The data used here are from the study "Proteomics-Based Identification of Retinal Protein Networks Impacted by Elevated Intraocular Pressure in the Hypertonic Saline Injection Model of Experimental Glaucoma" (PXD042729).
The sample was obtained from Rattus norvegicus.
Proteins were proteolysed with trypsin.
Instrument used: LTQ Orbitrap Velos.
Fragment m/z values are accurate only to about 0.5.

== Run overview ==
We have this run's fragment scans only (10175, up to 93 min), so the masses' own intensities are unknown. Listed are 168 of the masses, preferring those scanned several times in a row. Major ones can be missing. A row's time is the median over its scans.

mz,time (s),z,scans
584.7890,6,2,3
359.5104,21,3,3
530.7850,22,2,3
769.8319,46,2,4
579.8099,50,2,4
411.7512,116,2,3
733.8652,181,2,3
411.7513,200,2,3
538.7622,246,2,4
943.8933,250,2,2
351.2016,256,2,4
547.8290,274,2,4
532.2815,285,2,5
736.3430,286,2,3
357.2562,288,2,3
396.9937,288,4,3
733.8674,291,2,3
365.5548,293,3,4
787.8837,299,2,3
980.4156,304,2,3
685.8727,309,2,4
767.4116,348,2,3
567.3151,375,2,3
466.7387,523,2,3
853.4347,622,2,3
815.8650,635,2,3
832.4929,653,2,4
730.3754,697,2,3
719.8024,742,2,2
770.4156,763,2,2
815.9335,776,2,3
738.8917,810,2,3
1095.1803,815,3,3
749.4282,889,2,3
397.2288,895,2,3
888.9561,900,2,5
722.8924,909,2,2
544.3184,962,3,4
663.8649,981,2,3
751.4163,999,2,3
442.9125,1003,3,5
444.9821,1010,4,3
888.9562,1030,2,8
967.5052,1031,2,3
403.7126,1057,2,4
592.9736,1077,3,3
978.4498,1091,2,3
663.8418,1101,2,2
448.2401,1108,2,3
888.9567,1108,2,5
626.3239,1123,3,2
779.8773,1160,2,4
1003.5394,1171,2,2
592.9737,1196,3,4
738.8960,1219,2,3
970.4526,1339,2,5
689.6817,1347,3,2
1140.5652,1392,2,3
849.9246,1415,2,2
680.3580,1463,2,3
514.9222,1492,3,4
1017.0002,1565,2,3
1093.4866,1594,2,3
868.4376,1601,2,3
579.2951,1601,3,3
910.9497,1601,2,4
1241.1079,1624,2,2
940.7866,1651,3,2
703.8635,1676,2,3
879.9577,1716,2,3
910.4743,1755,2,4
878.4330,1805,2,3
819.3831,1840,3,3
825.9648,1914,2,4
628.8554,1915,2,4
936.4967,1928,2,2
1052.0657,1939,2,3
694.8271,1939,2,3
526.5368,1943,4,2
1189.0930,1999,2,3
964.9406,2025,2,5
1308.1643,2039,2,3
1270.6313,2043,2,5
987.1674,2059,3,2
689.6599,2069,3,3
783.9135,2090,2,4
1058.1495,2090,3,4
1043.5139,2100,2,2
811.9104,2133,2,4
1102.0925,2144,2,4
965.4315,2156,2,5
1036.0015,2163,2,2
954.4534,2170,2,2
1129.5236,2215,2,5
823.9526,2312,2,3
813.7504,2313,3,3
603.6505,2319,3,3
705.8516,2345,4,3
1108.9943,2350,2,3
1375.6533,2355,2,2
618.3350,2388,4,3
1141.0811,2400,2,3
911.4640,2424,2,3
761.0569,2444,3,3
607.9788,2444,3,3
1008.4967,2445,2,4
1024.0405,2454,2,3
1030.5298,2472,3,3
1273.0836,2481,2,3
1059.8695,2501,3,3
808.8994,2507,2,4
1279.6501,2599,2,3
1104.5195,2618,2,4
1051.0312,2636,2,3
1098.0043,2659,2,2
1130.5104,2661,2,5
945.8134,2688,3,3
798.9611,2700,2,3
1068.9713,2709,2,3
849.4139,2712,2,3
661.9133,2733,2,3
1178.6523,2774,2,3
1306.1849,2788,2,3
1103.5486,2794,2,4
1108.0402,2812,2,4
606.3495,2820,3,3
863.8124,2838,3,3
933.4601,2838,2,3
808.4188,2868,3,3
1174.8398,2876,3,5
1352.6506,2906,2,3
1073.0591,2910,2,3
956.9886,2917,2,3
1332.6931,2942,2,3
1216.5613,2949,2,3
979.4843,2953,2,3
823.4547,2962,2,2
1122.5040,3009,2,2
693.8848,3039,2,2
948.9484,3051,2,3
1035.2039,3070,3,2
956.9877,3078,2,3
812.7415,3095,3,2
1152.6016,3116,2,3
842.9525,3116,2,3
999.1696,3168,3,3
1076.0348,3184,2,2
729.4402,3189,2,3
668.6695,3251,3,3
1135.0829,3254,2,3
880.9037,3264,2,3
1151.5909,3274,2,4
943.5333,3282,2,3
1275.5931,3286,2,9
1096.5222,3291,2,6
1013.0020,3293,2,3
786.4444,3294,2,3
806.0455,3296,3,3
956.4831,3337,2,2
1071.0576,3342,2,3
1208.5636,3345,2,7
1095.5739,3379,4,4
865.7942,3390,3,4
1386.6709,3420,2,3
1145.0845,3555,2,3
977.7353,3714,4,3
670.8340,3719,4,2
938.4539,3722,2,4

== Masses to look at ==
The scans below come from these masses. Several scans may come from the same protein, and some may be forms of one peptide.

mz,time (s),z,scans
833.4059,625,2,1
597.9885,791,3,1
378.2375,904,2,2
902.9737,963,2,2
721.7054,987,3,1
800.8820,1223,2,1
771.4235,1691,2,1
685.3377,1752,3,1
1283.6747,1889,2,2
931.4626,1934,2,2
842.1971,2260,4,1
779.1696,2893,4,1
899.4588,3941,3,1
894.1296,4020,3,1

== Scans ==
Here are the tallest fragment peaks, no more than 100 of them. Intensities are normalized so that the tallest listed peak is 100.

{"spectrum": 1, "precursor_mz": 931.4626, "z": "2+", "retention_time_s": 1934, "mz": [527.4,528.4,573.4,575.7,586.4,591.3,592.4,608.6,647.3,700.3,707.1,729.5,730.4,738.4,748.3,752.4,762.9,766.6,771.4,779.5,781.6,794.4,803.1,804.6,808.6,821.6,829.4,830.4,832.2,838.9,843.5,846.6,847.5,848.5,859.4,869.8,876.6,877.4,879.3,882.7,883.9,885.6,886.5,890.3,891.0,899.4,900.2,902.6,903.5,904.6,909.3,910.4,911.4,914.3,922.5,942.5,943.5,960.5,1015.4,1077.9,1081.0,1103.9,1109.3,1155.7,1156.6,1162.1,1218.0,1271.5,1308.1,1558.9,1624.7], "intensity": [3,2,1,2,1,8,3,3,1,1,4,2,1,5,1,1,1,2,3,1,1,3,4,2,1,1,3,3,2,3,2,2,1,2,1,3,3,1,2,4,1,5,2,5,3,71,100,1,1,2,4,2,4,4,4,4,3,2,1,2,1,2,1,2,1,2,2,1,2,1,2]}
Best hit: GAEEMETVIPVDIM(ox)RR (0.90)
What each peak is: y4 at 591.3 | y7-NH3 at 885.6 | y12²⁺ at 738.4 | prec-H2O²⁺ at 922.5 | y13²⁺ at 803.1 | b9-H2O at 942.5 | y10²⁺ at 608.6 | y4 M+1 at 592.4 | b8-H2O at 829.4 | b9 at 960.5 | y7-NH3 M+1 at 886.5

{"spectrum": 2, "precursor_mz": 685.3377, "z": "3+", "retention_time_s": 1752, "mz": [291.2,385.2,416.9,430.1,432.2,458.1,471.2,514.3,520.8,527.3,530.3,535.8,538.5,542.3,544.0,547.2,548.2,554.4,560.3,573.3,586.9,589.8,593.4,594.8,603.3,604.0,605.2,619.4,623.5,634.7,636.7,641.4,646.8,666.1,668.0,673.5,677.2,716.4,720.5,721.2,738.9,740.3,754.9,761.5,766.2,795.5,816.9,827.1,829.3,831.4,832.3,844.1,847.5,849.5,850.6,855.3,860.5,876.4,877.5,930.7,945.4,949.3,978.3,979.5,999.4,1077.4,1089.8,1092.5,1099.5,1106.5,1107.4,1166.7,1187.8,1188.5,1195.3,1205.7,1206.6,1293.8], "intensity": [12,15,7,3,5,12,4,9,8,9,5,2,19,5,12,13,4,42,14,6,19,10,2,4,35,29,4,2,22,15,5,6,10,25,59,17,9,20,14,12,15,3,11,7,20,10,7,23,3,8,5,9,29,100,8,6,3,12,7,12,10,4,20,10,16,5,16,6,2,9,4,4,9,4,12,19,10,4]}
Best hit: not identified

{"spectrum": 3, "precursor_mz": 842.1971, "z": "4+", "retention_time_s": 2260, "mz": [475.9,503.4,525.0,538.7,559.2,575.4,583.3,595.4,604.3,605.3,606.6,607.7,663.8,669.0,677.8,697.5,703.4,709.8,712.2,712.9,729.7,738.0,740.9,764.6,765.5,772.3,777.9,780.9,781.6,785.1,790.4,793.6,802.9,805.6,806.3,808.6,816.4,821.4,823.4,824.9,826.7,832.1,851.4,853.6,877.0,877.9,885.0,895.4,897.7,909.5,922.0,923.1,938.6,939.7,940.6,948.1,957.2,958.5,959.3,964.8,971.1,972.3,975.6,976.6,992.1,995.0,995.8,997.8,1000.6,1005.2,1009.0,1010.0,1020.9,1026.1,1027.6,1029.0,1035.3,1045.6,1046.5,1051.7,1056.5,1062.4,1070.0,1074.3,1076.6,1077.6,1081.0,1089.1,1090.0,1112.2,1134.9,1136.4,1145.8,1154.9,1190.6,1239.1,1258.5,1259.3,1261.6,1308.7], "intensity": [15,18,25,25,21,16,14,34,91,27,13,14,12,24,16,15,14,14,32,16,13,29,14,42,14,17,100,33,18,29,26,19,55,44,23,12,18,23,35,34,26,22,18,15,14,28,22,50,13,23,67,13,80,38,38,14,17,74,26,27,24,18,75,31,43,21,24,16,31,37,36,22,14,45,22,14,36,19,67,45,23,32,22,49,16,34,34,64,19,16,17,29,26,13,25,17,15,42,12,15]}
Best hit: AADHVEDLPGALSTLSDLHAHKLRVDPVNFK (0.99)
What each peak is: y5 at 604.3 | y16²⁺ at 938.6 | y26³⁺ at 958.5 | y19²⁺ at 1089.1 | y15²⁺ at 895.4 | y20²⁺ at 1145.8 | b11²⁺ at 538.7 | y17²⁺ at 995.0 | y18²⁺ at 1045.6 | b8 at 851.4 | b10²⁺ at 503.4 | b11 at 1076.6 | y23²⁺ or b13-H2O at 1258.5

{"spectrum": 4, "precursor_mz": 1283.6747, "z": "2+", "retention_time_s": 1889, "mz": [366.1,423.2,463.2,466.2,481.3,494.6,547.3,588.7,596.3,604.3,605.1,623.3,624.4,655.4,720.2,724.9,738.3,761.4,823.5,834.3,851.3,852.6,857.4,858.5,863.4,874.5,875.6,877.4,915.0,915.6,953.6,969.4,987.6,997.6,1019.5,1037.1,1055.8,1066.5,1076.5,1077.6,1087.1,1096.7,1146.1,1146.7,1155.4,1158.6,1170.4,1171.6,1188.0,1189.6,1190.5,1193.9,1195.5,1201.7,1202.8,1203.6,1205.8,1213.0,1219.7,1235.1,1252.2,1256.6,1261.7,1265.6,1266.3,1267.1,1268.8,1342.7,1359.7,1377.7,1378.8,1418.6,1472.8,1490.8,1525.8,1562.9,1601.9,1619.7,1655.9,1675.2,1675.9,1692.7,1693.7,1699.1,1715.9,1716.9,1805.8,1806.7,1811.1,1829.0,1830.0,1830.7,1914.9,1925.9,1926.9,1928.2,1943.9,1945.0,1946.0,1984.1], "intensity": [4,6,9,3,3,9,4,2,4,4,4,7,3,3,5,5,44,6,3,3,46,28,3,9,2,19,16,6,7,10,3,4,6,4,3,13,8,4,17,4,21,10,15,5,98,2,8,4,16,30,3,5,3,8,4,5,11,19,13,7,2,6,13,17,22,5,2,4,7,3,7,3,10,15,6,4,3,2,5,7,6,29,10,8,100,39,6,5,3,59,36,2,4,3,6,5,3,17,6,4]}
Best hit: AADHVEDLPGALSTLSDLHAHKLR (0.99)
What each peak is: y16 at 1715.9 | y21²⁺ at 1155.4 | y17 at 1829.0 | b8 at 851.3 | b7 at 738.3 | y16 M+1 at 1716.9 | y17 M+1 at 1830.0 | y10 at 1189.6 | b17 at 1692.7 | y20²⁺ at 1087.1 | y22²⁺ at 1213.0 | y7 at 874.5 | b11 or y9 at 1076.5 | y21-H2O²⁺ at 1146.1 | y13 at 1490.8 | y19²⁺ at 1037.1 | y13-H2O or b15-H2O at 1472.8 | b17 M+1 at 1693.7 | y16²⁺ at 858.5 | b6 at 623.3 | y17²⁺ at 915.0 | b18 at 1805.8 | y18-NH3 at 1926.9 | y6 at 761.4 | b18 M+1 at 1806.7 | b7-H2O at 720.2 | a19 at 1914.9 | y7-NH3 at 857.4 | a5 at 466.2 | a8 at 823.5 | y10 M+1 at 1190.5 | y18 at 1943.9

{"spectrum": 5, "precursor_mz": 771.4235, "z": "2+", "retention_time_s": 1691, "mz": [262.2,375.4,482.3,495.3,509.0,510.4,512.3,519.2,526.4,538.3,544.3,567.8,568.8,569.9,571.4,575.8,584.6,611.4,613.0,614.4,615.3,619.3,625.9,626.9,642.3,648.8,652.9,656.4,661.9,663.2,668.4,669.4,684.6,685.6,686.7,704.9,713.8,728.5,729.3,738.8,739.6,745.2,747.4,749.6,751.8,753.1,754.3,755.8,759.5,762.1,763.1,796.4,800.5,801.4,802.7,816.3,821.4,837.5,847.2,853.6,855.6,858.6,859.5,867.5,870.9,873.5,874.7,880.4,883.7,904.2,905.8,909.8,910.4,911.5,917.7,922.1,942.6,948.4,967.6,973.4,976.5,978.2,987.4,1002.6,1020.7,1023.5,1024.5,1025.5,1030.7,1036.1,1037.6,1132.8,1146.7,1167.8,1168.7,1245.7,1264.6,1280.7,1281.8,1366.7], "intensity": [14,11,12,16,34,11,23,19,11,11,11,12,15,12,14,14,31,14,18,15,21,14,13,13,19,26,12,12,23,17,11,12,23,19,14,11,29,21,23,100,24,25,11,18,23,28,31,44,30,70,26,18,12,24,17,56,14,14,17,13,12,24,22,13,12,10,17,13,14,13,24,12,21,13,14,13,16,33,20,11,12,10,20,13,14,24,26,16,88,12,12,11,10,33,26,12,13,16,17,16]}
Best hit: DMANQVKAPLVLKD (0.99)
What each peak is: prec-H2O²⁺ at 762.1 | y7 at 755.8 | b11 at 1167.8 | b11²⁺ at 584.6 | b11 M+1 at 1168.7 | b8 at 858.6 | y6 at 684.6 | b6-NH3 at 642.3 | y8 at 883.7 | y2 at 262.2 | y3 at 375.4

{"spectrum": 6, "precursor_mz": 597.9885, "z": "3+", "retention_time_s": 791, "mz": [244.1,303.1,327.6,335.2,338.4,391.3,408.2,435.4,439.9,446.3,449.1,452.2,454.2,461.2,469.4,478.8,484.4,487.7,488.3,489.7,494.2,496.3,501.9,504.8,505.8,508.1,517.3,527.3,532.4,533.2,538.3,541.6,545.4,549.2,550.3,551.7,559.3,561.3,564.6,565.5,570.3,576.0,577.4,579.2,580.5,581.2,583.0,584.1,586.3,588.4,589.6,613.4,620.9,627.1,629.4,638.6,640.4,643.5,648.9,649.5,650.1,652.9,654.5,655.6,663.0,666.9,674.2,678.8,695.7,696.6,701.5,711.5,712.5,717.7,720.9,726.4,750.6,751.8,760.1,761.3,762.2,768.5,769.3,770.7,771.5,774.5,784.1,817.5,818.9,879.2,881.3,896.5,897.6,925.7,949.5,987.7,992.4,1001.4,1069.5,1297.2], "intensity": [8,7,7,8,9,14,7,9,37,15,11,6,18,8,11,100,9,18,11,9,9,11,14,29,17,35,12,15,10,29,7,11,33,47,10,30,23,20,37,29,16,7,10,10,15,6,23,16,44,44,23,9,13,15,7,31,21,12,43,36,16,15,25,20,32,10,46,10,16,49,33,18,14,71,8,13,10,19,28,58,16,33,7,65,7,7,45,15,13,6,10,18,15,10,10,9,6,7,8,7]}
Best hit: TGLSHVTSLQGGHAATVR (0.99)
What each peak is: y14³⁺ at 478.8 | y14²⁺ at 717.7 | y15²⁺ at 761.3 | b7 at 696.6 | y11²⁺ at 549.2 | b14²⁺ at 674.2 | y13²⁺ at 648.9 | b9-H2O²⁺ or y9-H2O²⁺ at 439.9 | y17³⁺ at 564.6 | y16³⁺ at 545.4 | y8 at 768.5 | b13²⁺ at 638.6 | b16²⁺ at 760.1 | y6 at 654.5 | y7 at 711.5 | y9 or b9 at 896.5 | b12²⁺ at 570.3 | y4 at 446.3 | y16²⁺ at 817.5 | y5 at 517.3 | y9²⁺ or b9²⁺ at 449.1 | b11²⁺ at 541.6 | b5 at 496.3 | b11-H2O²⁺ at 532.4 | a3 at 244.1 | y8 M+1 at 769.3 | b13-H2O²⁺ at 629.4 | y6²⁺ at 327.6 | y10-NH3 at 992.4

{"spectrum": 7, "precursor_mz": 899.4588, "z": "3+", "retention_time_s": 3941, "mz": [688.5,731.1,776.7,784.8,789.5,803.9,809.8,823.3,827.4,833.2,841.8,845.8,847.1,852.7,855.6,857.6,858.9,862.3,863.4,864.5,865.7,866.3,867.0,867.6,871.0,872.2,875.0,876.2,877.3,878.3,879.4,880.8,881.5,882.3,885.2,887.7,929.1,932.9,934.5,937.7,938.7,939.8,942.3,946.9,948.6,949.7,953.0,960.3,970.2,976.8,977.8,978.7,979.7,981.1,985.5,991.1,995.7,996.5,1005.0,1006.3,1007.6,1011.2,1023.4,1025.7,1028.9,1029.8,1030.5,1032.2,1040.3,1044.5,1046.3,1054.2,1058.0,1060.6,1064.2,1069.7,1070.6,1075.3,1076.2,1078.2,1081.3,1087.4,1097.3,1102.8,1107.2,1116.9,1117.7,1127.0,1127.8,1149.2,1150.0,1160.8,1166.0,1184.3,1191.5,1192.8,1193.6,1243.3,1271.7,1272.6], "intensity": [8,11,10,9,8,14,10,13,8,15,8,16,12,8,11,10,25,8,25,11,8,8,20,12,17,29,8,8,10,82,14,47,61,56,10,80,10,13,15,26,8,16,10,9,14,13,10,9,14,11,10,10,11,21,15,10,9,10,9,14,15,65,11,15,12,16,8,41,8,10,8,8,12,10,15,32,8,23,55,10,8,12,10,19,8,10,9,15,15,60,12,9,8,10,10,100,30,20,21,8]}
Best hit: GPGTSFEFALAIVEALSGKDM(ox)ANQVK (0.99)
What each peak is: y22²⁺ at 1192.8 | y19²⁺ at 1011.2 | y21²⁺ at 1149.2 | y25³⁺ at 880.8 | b21²⁺ at 1069.7 | y18²⁺ at 937.7 | y24²⁺ at 1271.7 | y23²⁺ at 1243.3 | b10 at 1007.6 | b8 at 823.3 | b12 at 1191.5 | y6-H2O at 688.5

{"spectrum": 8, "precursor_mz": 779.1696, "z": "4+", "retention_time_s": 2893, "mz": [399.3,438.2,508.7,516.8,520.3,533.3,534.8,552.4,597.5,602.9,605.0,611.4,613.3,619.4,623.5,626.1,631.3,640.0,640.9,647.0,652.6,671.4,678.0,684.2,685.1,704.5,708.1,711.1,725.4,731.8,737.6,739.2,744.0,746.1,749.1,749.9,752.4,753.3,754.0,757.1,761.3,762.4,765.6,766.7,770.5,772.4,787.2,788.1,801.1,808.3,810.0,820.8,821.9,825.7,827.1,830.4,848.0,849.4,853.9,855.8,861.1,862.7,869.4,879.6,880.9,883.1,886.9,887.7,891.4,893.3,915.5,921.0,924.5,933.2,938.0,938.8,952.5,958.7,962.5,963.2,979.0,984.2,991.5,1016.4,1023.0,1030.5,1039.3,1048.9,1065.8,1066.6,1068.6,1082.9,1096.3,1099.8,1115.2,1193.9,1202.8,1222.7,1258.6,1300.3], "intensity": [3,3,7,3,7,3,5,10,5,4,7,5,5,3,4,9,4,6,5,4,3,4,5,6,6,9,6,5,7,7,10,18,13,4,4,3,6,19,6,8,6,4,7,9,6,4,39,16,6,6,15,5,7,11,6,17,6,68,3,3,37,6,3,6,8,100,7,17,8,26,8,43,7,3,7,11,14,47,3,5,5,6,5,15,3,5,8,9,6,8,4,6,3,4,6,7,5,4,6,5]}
Best hit: VAGWALVLAGTGIGLMVLHAEMLWFLGC(cam)K (0.45)
What each peak is: y6 at 810.0 | y16²⁺ at 952.5 | b11 at 1039.3

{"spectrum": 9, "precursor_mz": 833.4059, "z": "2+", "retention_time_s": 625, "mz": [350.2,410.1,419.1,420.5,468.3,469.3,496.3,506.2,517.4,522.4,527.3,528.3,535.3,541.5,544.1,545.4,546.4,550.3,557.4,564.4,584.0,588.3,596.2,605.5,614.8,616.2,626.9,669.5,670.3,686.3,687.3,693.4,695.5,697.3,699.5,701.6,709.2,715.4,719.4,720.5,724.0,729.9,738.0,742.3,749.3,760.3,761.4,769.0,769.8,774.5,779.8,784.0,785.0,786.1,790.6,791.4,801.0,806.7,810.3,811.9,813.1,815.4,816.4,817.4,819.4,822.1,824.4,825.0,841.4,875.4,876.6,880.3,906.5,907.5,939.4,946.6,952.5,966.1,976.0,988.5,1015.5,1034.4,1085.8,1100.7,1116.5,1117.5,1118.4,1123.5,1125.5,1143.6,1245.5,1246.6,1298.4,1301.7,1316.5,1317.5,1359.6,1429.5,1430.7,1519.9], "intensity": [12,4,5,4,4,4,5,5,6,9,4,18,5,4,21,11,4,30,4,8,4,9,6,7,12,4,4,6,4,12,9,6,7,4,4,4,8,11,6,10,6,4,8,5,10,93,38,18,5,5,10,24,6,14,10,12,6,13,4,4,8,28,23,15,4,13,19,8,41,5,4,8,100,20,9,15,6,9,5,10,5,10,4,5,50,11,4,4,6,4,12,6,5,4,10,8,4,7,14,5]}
Best hit: VHLAEPSGDPAREC(cam)K (0.99)
What each peak is: b9 at 906.5 | y6 at 760.3 | y10 at 1116.5 | y6 M+1 at 761.4 | b5 at 550.3 | y14²⁺ at 784.0 | b9 M+1 at 907.5 | prec-H2O²⁺ at 824.4 | y11 at 1245.5 | b8 at 791.4 | b3 at 350.2 | y10 M+1 at 1117.5 | y13²⁺ at 715.4 | y12 at 1316.5 | a5 at 522.4 | y12 M+1 at 1317.5 | y11 M+1 at 1246.6 | y7 at 875.4 | y3-NH3 at 419.1 | y6-H2O at 742.3 | b13 at 1359.6

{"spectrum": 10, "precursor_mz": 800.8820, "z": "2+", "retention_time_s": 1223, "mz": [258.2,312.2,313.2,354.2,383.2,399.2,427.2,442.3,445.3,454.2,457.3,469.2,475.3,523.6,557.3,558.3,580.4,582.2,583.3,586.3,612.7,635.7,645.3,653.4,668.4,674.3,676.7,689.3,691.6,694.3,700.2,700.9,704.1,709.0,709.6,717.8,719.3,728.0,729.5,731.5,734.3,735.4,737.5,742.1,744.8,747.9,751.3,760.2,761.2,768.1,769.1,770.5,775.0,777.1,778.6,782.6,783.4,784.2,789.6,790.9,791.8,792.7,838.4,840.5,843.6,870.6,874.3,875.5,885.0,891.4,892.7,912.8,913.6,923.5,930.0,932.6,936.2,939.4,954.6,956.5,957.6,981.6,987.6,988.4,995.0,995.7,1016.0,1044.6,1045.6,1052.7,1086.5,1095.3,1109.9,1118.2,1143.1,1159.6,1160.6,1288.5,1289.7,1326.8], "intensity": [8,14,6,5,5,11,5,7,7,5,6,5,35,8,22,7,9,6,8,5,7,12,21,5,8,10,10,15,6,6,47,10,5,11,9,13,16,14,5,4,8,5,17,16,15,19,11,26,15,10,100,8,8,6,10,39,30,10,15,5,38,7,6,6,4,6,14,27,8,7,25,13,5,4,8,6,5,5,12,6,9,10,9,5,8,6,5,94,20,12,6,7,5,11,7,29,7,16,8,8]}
Best hit: not identified

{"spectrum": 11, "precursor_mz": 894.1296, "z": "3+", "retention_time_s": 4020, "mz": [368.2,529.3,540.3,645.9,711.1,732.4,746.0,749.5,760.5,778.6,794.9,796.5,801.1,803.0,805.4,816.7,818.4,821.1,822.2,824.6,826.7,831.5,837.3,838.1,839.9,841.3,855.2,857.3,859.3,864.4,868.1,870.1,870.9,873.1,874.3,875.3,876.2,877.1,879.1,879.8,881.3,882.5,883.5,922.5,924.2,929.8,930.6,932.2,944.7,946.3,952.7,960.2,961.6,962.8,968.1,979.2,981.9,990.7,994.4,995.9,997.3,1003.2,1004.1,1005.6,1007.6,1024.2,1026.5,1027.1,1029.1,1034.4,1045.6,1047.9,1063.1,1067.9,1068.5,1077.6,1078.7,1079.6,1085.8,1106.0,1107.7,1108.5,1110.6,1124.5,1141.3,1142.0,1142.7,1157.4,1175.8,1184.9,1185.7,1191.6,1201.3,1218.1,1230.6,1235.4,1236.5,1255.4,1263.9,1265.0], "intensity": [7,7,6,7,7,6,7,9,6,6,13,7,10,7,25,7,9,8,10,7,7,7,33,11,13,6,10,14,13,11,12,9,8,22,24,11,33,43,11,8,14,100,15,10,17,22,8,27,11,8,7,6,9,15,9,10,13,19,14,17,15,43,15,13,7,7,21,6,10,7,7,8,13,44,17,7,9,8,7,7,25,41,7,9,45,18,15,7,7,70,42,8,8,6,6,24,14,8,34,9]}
Compared with scan 7, this peptide measures about 15.99 Da lighter. The peaks in common include that scan's b10 and b12. Shifted by that mass, divided by the ion's charge: scan 7's y19²⁺ to 1003.2, y21²⁺ to 1141.3, y22²⁺ to 1184.9, y23²⁺ to 1235.4, y24²⁺ to 1263.9.
Best hit: GPGTSFEFALAIVEALSGKDMANQVK (0.99)
What each peak is: y22²⁺ at 1184.9 | y21²⁺ at 1141.3 | y20²⁺ at 1067.9 | y19²⁺ at 1003.2 | y24²⁺ at 1263.9 | y16²⁺ or b17-H2O²⁺ at 837.3 | y7 at 805.4 | y23²⁺ at 1235.4 | y18²⁺ or b19-H2O²⁺ at 929.8 | b20²⁺ at 995.9 | b11 at 1078.7 | b12 at 1191.6 | b11 M+1 at 1079.6 | b10 at 1007.6 | y10 at 1077.6 | b13²⁺ at 645.9 | b24²⁺ at 1218.1

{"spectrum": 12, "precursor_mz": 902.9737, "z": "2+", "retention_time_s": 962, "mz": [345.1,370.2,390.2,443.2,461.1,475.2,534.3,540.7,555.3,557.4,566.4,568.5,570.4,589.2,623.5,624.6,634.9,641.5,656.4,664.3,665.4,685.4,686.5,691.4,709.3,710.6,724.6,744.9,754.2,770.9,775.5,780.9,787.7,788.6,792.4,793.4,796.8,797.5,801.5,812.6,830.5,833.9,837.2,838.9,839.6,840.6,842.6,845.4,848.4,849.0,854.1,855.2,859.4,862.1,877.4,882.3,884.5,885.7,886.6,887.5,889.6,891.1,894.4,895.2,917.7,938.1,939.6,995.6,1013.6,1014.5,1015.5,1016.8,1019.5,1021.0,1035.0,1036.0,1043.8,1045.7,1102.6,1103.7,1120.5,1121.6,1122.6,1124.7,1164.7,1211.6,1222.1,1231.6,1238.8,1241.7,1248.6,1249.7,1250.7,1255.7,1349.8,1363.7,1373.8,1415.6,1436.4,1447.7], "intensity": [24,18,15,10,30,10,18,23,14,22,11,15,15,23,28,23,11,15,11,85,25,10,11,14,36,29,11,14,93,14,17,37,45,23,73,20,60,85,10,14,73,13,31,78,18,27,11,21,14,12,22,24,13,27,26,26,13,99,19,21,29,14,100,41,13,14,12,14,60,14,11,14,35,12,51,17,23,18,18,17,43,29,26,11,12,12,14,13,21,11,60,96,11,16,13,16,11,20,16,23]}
Best hit: VLSAADKTNIKNC(cam)WGK (0.99)
What each peak is: prec-H2O²⁺ at 894.4 | y5 at 664.3 | y6 at 792.4 | y10 at 1248.6 | y14²⁺ at 796.8 | b10 at 1013.6 | y9 at 1120.5 | y8 at 1019.5 | y9 M+1 at 1121.6 | y5 M+1 at 665.4 | b6 at 557.4 | y7-H2O at 887.5 | b13 at 1415.6 | y6 M+1 at 793.4 | y11 at 1363.7 | b12 at 1255.7 | y3 at 390.2 | b10-H2O at 995.6 | b10 M+1 at 1014.5 | y10-NH3 at 1231.6 | b11-NH3 at 1124.7 | b7 at 685.4

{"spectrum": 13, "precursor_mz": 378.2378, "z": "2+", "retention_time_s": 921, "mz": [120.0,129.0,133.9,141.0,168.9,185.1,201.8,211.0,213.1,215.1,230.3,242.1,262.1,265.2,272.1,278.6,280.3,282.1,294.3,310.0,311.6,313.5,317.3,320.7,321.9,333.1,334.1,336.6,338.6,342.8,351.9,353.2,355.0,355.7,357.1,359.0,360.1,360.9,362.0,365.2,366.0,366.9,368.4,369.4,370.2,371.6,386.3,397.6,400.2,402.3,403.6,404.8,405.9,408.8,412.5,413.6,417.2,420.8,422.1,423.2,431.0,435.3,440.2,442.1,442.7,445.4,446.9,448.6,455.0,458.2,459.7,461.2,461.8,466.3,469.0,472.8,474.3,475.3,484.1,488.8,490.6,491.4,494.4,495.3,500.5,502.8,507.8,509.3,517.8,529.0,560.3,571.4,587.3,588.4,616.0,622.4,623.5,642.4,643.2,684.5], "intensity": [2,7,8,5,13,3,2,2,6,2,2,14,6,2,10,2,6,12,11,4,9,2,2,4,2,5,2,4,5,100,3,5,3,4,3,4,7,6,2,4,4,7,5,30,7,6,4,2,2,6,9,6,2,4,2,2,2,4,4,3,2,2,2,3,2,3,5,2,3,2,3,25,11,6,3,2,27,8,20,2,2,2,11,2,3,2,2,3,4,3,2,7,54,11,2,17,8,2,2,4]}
Best hit: APLVLKD (0.95)
What each peak is: y6²⁺ at 342.8 | y5 at 587.3 | prec-H2O²⁺ at 369.4 | y4 at 474.3 | b6 at 622.4 | b2 at 168.9 | b3 at 282.1 | y5 M+1 at 588.4 | b5 at 494.4 | y5²⁺ at 294.3 | y1 at 133.9 | b6 M+1 at 623.5 | y4 M+1 at 475.3 | y2 at 262.1 | b5 M+1 at 495.3

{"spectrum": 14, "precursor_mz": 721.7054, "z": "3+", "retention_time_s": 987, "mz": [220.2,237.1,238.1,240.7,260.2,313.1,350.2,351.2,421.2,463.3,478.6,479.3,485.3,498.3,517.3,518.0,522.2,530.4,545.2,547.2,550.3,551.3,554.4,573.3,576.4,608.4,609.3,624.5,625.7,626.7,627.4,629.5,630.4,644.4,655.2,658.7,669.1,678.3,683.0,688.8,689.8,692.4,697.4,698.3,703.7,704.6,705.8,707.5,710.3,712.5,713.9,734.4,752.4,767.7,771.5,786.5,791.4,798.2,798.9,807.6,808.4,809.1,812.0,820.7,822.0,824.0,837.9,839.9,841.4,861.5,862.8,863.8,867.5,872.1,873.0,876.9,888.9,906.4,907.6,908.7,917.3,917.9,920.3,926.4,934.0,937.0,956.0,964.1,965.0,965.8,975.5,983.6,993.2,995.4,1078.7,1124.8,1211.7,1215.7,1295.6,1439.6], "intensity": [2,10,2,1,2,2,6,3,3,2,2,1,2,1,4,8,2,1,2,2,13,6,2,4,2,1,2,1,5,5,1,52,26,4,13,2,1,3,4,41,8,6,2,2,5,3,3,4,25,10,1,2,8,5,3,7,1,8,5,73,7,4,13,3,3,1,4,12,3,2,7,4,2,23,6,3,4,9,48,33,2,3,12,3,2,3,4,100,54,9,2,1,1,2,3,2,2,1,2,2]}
Relative to scan 9, this peptide measures about 497.30 Da heavier. Shared peaks include that scan's b3, b5 and b9. Moved by the same mass, divided by the ion's charge: that scan's y13²⁺ to 964.1 (y17²⁺ here).
Best hit: VHLAEPSGDPAREC(cam)KEIVR (0.99)
What each peak is: y17²⁺ at 964.1 | y14²⁺ at 807.6 | y10²⁺ at 629.5 | y16²⁺ at 907.6 | y18³⁺ at 688.8 | y15²⁺ at 872.1 | b5 at 550.3 | b2 at 237.1 | b9 at 906.4 | y6-H2O at 786.5 | b3 at 350.2 | b5 M+1 at 551.3 | b16²⁺ at 888.9 | y5 at 644.4 | b4 at 421.2

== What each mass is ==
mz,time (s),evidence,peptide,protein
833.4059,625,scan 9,VHLAEPSGDPAREC(cam)K,Phpt1
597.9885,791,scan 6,TGLSHVTSLQGGHAATVR,Wdr89
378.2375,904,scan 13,APLVLKD,Park7
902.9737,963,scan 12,VLSAADKTNIKNC(cam)WGK,a variant or close relative of Hba1
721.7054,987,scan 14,VHLAEPSGDPAREC(cam)KEIVR,Phpt1
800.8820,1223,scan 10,unlabelled,-
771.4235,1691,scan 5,DMANQVKAPLVLKD,Park7
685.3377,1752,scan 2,unlabelled,-
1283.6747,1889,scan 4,AADHVEDLPGALSTLSDLHAHKLR,Hba1 (or a close relative)
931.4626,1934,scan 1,GAEEMETVIPVDIM(ox)RR,Park7
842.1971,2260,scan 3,AADHVEDLPGALSTLSDLHAHKLRVDPVNFK,Hba1 (or a close relative)
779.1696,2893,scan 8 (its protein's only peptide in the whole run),VAGWALVLAGTGIGLMVLHAEMLWFLGC(cam)K (only a guess),"Kcnn4, if the peptide is right (rests on one peptide)"
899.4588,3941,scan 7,GPGTSFEFALAIVEALSGKDM(ox)ANQVK,Park7
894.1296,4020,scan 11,GPGTSFEFALAIVEALSGKDMANQVK,Park7

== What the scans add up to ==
- Scans 1, 5, 7, 11 and 13: 4 peptides of Parkinson disease protein 7 homolog (Park7, O88767). These scans cover residues 13-28 and 157-189 of its 189 residues.
- Scans 3, 4 and 12: 3 peptides of Hemoglobin subunit alpha-1/2 (Hba1, P01946) or of its close relatives.
- Scans 9 and 14: 2 peptides of 14 kDa phosphohistidine phosphatase (Phpt1, A6JT83). These scans cover residues 26-44 of its 124 residues.